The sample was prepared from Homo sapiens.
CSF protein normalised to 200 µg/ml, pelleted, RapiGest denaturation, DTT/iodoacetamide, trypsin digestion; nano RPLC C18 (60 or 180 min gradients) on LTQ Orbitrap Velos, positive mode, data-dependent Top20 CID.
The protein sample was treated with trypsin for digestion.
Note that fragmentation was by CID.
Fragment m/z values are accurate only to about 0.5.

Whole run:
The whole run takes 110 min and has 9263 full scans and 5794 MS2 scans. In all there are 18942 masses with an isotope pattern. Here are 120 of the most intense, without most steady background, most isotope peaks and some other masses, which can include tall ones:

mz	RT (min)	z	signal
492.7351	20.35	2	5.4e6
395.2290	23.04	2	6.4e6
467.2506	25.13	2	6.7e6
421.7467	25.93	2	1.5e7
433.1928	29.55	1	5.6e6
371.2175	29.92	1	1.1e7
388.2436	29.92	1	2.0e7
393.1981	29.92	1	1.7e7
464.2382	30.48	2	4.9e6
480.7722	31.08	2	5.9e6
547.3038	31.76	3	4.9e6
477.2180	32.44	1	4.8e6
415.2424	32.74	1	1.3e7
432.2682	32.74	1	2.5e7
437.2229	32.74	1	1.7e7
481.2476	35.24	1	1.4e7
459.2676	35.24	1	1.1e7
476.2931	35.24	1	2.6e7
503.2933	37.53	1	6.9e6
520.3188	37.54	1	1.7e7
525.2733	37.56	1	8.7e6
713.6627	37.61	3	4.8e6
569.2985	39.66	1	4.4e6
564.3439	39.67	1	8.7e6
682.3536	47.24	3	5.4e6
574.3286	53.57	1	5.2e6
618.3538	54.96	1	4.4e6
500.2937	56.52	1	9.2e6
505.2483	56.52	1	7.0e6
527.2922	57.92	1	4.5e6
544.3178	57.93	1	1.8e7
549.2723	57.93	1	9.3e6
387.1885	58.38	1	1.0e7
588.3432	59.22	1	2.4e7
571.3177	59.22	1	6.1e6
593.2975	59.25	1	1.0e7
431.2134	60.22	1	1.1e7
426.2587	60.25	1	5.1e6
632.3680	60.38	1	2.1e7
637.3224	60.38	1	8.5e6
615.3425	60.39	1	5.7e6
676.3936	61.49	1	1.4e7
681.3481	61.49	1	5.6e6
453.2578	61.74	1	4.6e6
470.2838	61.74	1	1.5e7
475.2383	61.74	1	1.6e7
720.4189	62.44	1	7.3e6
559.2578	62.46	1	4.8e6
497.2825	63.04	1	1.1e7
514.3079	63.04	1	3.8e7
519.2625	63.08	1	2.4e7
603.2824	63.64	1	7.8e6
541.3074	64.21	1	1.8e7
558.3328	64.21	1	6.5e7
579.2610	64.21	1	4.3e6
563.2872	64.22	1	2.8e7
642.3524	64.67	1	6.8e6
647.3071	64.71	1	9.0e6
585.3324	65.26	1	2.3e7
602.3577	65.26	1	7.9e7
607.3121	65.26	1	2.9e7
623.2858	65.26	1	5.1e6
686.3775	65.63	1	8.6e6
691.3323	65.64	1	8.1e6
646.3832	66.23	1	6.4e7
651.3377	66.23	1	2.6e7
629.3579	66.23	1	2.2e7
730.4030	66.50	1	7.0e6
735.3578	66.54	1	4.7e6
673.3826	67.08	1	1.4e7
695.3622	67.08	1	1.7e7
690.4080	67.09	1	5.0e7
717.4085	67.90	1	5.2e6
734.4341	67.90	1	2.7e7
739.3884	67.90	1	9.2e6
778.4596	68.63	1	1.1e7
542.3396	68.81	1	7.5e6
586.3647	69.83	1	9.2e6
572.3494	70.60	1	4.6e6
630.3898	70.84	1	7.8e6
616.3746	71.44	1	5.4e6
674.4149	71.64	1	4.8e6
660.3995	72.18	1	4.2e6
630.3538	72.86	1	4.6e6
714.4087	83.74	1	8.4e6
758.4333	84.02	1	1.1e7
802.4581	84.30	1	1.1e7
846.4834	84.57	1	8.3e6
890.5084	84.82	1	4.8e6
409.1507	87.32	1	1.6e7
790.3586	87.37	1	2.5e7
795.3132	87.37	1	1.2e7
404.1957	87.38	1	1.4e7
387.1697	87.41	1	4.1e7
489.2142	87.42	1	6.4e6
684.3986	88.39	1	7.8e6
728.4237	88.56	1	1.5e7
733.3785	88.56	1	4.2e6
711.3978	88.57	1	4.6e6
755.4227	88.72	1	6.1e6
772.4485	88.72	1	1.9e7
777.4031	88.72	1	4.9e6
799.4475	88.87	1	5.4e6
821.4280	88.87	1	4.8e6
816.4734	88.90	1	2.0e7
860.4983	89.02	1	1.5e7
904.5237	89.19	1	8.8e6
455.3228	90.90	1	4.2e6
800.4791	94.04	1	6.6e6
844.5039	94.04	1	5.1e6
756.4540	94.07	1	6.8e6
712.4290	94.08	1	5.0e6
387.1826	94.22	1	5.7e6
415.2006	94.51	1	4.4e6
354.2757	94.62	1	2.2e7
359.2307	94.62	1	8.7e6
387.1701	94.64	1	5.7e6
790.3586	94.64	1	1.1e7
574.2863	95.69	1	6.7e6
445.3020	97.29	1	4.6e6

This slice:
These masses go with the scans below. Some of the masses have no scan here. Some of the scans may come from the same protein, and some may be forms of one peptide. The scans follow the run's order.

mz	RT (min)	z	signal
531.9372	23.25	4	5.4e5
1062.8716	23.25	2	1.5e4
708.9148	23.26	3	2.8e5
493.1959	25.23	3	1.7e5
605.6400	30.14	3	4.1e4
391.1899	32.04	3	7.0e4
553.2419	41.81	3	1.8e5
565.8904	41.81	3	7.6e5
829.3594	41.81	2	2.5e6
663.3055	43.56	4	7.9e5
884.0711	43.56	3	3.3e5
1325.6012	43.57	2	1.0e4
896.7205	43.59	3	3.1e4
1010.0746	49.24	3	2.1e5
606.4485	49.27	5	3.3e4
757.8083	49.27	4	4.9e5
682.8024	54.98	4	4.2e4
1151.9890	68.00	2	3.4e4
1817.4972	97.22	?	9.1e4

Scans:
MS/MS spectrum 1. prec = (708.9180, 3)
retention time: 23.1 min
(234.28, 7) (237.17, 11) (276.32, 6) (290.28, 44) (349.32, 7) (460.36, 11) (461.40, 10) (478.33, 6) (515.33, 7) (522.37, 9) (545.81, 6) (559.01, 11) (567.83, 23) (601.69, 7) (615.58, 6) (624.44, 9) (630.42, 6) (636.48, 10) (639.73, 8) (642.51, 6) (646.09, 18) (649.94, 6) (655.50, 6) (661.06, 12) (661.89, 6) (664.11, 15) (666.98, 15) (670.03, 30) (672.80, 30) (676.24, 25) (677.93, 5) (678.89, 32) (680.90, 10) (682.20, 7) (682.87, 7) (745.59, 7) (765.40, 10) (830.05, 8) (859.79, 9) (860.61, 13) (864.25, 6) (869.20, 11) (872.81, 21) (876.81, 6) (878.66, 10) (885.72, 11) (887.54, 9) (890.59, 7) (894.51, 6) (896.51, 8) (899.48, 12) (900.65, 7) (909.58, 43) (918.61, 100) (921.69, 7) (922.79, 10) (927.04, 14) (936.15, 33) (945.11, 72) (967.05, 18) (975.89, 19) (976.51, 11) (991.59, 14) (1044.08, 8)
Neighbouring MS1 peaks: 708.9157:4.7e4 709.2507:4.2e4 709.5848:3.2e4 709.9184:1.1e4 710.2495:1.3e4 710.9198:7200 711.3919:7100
Labelled peaks:
mz,ion
290.28,y2 +DR
636.48,y5 +C(cam)AD
765.40,y6 +E
991.59,y8 +LL
670.03,y11²⁺ +HGD(k)
830.05,y13²⁺ +C(cam)C(cam)
894.51,y14²⁺ +E
945.11,y15²⁺ +T
630.42,y15³⁺
676.24,y16³⁺ +H
237.17,b2 +VH
234.28,b4²⁺ +TE
567.83,b9²⁺
624.44,b10²⁺ +L
680.90,b11²⁺ +L
745.59,b12²⁺ +E
918.61,b15²⁺ +C(cam)AD
975.89,b16²⁺ +D
909.58,b15-H2O²⁺
967.05,b16-H2O²⁺
Peptide call: VHTEC(cam)C(cam)HGDLLEC(cam)ADDR plus a potassium ion in place of a proton (+37.956 Da), site not determined (highly likely)
Source protein: Albumin (ALB, P02768)

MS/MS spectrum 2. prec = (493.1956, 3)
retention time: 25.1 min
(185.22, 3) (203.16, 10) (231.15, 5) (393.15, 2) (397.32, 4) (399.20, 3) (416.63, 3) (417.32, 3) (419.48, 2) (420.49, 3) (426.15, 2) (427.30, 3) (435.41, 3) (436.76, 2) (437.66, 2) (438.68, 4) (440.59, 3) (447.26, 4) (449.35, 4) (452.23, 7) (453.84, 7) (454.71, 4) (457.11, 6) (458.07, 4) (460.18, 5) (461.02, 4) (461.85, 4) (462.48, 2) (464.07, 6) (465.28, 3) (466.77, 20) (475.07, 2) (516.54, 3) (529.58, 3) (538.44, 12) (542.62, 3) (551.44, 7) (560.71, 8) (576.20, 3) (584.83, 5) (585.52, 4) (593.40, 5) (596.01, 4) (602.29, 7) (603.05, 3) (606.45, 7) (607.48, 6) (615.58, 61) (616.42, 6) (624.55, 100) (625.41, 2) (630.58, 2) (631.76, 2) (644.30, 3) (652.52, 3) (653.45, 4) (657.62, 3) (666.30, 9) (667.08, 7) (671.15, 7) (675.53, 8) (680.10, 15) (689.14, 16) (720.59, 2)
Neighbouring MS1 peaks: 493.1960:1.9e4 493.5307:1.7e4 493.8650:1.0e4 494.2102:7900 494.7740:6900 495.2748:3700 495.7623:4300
Labelled peaks:
mz,ion
538.44,y9²⁺
624.55,y11²⁺ +GD
689.14,y12²⁺ +E
231.15,b2 +TE
666.30,b12²⁺
203.16,a2
680.10,y12-H2O²⁺ or y12-NH3²⁺
Peptide call: TEGDGVYTLNNEK + a calcium ion in place of two protons (+37.947 Da) (site open) (more likely than not)
Source protein: Haptoglobin (HP, P00738), if the peptide is right

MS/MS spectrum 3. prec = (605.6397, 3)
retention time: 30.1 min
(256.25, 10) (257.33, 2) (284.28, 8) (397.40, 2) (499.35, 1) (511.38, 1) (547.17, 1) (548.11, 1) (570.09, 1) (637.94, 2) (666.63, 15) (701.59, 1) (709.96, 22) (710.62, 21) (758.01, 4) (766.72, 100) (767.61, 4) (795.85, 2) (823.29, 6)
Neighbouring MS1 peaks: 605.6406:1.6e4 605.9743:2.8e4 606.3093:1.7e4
Labelled peaks:
mz,ion
709.96,y13²⁺
766.72,y14²⁺ +I
823.29,y15²⁺ +L
284.28,b2 +(cam)-LL
397.40,b3 +I
256.25,a2
Peptide call: (cam)-LLIYGNSNRPSGVPDR (less likely)
Source protein: Immunoglobulin lambda variable 1-40 (IGLV1-40, P01703), if the peptide is right

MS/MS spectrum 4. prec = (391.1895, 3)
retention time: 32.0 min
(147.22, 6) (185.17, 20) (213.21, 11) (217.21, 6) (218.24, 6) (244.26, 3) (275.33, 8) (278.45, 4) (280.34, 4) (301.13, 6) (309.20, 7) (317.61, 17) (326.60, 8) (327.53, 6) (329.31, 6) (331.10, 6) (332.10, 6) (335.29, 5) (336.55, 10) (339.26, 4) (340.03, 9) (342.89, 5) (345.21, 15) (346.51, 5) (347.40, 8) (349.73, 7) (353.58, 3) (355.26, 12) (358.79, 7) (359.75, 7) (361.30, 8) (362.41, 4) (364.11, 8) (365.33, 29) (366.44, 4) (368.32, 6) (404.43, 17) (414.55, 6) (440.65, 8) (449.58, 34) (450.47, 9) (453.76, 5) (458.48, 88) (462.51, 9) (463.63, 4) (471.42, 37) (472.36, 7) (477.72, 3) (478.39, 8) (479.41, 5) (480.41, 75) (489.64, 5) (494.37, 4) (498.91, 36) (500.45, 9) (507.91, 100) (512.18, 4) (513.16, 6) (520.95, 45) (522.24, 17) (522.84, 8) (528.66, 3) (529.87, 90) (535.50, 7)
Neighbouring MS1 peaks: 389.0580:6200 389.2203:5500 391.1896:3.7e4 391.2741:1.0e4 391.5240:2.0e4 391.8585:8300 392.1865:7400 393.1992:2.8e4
Labelled peaks: nothing assigned
Peptide call: unassigned

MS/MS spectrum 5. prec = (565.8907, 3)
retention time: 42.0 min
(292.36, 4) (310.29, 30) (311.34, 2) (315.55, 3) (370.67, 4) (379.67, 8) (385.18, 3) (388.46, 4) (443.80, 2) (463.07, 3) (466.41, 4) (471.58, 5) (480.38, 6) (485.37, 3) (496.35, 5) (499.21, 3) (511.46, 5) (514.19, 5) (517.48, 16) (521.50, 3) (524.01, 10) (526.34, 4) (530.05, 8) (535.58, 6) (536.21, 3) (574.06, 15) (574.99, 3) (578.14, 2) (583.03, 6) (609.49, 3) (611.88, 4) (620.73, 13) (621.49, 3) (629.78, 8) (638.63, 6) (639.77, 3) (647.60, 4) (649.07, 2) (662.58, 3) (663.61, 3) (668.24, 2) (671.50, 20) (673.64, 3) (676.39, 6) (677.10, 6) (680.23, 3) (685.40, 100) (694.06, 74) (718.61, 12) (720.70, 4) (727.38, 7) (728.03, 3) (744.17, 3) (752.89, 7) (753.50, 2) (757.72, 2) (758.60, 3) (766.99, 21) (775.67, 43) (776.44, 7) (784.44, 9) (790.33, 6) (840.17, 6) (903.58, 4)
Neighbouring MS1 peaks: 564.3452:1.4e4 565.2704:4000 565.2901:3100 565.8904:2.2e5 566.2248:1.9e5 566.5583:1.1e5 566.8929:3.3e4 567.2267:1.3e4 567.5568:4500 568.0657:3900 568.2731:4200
Labelled peaks: nothing assigned
Peptide call: no reliable match

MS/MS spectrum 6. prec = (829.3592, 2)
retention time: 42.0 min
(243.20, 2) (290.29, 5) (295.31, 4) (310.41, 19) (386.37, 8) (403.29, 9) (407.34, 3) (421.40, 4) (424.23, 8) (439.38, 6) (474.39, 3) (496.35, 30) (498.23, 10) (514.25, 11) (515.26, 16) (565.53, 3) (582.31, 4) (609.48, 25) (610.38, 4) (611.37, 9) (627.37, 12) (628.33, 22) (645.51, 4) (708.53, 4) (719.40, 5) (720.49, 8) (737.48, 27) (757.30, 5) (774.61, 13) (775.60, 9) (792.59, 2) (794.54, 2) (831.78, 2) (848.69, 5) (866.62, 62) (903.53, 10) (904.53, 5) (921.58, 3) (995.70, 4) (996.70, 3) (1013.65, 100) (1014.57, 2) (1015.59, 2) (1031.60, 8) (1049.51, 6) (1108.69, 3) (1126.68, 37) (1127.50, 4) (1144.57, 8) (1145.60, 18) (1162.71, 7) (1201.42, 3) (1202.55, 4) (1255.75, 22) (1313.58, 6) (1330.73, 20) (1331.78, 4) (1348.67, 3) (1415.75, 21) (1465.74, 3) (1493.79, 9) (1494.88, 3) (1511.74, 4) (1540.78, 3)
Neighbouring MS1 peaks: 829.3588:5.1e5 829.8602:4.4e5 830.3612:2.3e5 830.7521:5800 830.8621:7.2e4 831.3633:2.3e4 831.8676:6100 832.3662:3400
Labelled peaks:
mz,ion
310.41,y2 +YK
439.38,y3 +E
496.35,y4 +G
609.48,y5 +L
737.48,y6 +Q
866.62,y7 +E
1013.65,y8 +F
1126.68,y9 +L
1255.75,y10 +E
1415.75,y11 +C(cam)
708.53,y11²⁺
243.20,b2 +QN
403.29,b3 +C(cam)
645.51,b5 +EL
792.59,b6 +F
921.58,b7 +E
1049.51,b8 +Q
1162.71,b9 +L
1348.67,b11 +GE
1511.74,b12 +Y
421.40,y3-H2O
720.49,y6-NH3
848.69,y7-H2O
995.70,y8-H2O
1108.69,y9-H2O
386.37,b3-NH3
514.25,b4-H2O
515.26,b4-NH3
627.37,b5-H2O
628.33,b5-NH3
903.53,b7-H2O
1031.60,b8-H2O
1144.57,b9-H2O
1145.60,b9-NH3
1202.55,b10-NH3
1330.73,b11-H2O
1493.79,b12-H2O
610.38,y5+i
996.70,y8-H2O+i
1014.57,y8+i
1127.50,y9+i
Peptide call: QNC(cam)ELFEQLGEYK (almost certain)
Source protein: Albumin (ALB, P02768)

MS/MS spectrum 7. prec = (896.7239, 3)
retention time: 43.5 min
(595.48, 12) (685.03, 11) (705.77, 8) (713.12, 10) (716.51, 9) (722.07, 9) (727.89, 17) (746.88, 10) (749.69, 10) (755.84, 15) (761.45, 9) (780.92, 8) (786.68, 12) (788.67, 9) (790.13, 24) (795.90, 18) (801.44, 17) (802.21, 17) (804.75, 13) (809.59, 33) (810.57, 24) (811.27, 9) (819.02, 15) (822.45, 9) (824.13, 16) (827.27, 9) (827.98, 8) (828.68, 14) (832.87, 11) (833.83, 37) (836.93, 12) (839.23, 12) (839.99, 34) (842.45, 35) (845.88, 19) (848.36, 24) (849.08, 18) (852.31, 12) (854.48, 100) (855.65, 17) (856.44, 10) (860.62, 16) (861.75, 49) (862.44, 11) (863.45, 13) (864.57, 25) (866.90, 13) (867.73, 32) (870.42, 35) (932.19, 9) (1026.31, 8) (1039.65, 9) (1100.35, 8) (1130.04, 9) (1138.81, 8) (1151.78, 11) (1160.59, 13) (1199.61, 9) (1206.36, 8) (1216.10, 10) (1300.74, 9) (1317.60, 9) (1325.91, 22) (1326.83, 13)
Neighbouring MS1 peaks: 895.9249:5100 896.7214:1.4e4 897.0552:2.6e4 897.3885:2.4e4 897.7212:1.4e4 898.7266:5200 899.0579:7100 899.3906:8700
Labelled peaks:
mz,ion
1317.60,y10
1160.59,y19²⁺
595.48,b5
809.59,b7 +VD
1039.65,b9 +VM
1199.61,b10 +C(cam)
1300.74,b11 +T
828.68,b14²⁺ +AFH
862.44,y7-H2O
863.45,y7-NH3
Peptide call: LVRPEVDVMC(cam)TAFHDNEETFLK, carrying a potassium ion in place of a proton (+37.956 Da) at an undetermined site (about even)
Source protein: Albumin (ALB, P02768), if the peptide is right

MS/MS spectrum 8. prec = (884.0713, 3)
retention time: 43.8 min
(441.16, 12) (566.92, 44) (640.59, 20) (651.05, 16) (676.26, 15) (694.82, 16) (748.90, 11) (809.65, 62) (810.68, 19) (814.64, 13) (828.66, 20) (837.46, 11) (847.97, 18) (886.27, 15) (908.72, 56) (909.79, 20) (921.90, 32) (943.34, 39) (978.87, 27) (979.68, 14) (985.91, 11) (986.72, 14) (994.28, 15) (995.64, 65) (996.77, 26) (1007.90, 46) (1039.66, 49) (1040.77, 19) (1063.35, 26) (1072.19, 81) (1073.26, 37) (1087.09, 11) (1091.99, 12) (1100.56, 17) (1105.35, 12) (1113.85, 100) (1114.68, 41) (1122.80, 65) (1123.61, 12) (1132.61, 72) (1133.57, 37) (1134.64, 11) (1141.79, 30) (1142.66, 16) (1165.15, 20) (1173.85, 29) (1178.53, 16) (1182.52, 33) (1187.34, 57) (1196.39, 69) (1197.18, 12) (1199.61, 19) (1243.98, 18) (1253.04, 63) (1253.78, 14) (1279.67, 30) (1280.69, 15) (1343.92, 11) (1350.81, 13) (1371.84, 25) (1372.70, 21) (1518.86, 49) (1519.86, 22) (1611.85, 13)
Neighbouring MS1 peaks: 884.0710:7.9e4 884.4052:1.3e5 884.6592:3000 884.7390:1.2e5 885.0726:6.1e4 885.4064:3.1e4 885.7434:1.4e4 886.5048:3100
Labelled peaks:
mz,ion
995.64,y8
1132.61,y9 +H
566.92,y9²⁺
1279.67,y10 +F
640.59,y10²⁺
1350.81,y11 +A
676.26,y11²⁺
1611.85,y13 +C(cam)T
921.90,y15²⁺ +VM
1141.79,y19²⁺
809.65,b7
908.72,b8 +V
1039.66,b9 +M
1199.61,b10 +C(cam)
651.05,b11²⁺ +T
1371.84,b12 +A
1518.86,b13 +F
828.66,b14²⁺ +H
886.27,b15²⁺ +D
943.34,b16²⁺ +N
1007.90,b17²⁺ +E
1072.19,b18²⁺ +E
1122.80,b19²⁺ +T
748.90,b19³⁺
1196.39,b20²⁺ +F
1253.04,b21²⁺ +L
1113.85,b19-H2O²⁺
1187.34,b20-H2O²⁺
810.68,b7+i
909.79,b8+i
996.77,y8+i
1040.77,b9+i
1133.57,y9+i
1280.69,y10+i
1372.70,b12+i
1519.86,b13+i
Peptide call: LVRPEVDVMC(cam)TAFHDNEETFLK (almost certain)
Source protein: Albumin (ALB, P02768)

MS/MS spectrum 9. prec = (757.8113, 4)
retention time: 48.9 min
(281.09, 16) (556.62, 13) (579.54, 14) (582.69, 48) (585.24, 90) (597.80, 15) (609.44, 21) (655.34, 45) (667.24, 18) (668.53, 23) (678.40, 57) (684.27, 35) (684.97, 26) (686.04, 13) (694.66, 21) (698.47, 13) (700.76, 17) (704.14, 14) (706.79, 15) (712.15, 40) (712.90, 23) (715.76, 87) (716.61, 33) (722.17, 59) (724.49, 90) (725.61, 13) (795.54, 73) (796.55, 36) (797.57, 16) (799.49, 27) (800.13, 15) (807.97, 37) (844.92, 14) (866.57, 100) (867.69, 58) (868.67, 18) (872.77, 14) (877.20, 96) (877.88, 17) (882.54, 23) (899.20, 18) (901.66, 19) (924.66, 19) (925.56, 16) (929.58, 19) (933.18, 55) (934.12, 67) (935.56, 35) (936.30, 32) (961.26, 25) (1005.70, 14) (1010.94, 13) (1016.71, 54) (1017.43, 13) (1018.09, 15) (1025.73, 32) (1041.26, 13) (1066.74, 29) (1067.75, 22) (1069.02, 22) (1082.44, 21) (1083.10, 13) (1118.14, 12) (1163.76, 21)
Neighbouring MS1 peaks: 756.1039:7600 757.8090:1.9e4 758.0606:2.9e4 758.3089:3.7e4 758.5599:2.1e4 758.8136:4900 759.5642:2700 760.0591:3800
Labelled peaks:
mz,ion
609.44,y5
724.49,y6 +D
795.54,y7 +A
866.57,y8 +A
1066.74,y10 +SL
1163.76,y11 +P
582.69,y11²⁺
715.76,y13²⁺ +D(k)L
799.49,y15²⁺ +PA
698.47,b6
877.20,b15²⁺
1025.73,b18²⁺ +LPS
924.66,b16-H2O²⁺
1016.71,b18-H2O²⁺
725.61,y6+i
796.55,y7+i
867.69,y8+i
1067.75,y10+i
Peptide call: SHC(cam)IAEVENDEM(ox)PADLPSLAADFVESK with a potassium ion in place of a proton (+37.956 Da) (unlocalised) (highly likely)
Source protein: Albumin (ALB, P02768)

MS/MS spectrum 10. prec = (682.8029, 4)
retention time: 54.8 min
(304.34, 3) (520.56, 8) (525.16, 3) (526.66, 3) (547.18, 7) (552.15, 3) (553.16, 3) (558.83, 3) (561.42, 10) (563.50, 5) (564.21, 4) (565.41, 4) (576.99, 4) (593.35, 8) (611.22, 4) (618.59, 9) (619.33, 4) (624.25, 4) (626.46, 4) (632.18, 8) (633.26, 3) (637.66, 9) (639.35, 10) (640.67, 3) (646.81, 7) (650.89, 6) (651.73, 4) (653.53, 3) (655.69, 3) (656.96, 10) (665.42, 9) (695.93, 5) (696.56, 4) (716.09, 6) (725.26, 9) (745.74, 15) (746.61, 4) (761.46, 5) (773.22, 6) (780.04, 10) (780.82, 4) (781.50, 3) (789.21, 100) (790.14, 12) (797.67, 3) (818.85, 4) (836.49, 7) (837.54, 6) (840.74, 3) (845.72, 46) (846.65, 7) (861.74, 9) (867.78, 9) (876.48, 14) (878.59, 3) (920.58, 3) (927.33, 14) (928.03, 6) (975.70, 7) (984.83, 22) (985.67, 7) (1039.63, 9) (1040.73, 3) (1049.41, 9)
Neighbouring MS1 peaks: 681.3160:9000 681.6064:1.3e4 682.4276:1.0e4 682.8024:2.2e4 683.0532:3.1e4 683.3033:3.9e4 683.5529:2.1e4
Labelled peaks:
mz,ion
695.93,y11²⁺
745.74,y12²⁺ +V
789.21,y13²⁺ +S
845.72,y14²⁺ +L
927.33,y15²⁺ +Y
618.59,y15³⁺
984.83,y16²⁺ +D
656.96,y16³⁺
1049.41,y17²⁺ +E
304.34,b2 +RM(ox)
561.42,b4 +PC(cam)
632.18,b5 +A
761.46,b6 +E
876.48,b7 +D
1039.63,b8 +Y
861.74,b21³⁺
780.04,y13-H2O²⁺
520.56,b8²⁺ or y13-H2O³⁺
633.26,b5+i
1040.73,b8+i
Peptide call: RM(ox)PC(cam)AEDYLSVVLNQLC(cam)VLHEK with a calcium ion in place of two protons (+37.947 Da) (unlocalised) (highly likely)
Source protein: Albumin (ALB, P02768)

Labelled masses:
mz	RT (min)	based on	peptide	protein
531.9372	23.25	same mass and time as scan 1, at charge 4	VHTEC(cam)C(cam)HGDLLEC(cam)ADDR with a potassium ion in place of a proton (+37.956 Da); the site is not settled	ALB
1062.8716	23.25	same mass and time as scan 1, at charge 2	VHTEC(cam)C(cam)HGDLLEC(cam)ADDR with a potassium ion in place of a proton (+37.956 Da) (unlocalised)	ALB
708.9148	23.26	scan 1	VHTEC(cam)C(cam)HGDLLEC(cam)ADDR with a potassium ion in place of a proton (+37.956 Da); the site is not settled	ALB
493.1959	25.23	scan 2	TEGDGVYTLNNEK with a calcium ion in place of two protons (+37.947 Da) (unlocalised) (uncertain)	HP, if the peptide is right
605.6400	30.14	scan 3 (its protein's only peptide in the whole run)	(cam)-LLIYGNSNRPSGVPDR (only a guess)	IGLV1-40, if the peptide is right (rests on one peptide)
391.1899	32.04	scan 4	not assigned	-
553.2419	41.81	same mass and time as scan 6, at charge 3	QNC(cam)ELFEQLGEYK	ALB
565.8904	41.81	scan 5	not assigned	-
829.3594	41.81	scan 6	QNC(cam)ELFEQLGEYK	ALB
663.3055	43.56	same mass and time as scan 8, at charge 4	LVRPEVDVMC(cam)TAFHDNEETFLK	ALB
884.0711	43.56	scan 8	LVRPEVDVMC(cam)TAFHDNEETFLK	ALB
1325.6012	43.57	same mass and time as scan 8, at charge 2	LVRPEVDVMC(cam)TAFHDNEETFLK	ALB
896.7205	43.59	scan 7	LVRPEVDVMC(cam)TAFHDNEETFLK, carrying a potassium ion in place of a proton (+37.956 Da) at an undetermined site (only a guess)	ALB, if the peptide is right
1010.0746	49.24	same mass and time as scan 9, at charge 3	SHC(cam)IAEVENDEM(ox)PADLPSLAADFVESK, carrying a potassium ion in place of a proton (+37.956 Da) at an undetermined site	ALB
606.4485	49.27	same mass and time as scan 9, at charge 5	SHC(cam)IAEVENDEM(ox)PADLPSLAADFVESK and a potassium ion in place of a proton (+37.956 Da), position not fixed by the fragments	ALB
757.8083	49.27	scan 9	SHC(cam)IAEVENDEM(ox)PADLPSLAADFVESK + a potassium ion in place of a proton (+37.956 Da) (site open)	ALB
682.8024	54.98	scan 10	RM(ox)PC(cam)AEDYLSVVLNQLC(cam)VLHEK and a calcium ion in place of two protons (+37.947 Da), position not fixed by the fragments	ALB
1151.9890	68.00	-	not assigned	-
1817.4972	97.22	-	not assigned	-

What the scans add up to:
- Scans 1, 6, 8, 9 and 10: 5 peptides of Albumin (ALB, P02768). These scans cover residues 139-160, 265-281, 311-337, 414-426 and 469-490 of its 609 residues. Scan 7 may belong here too.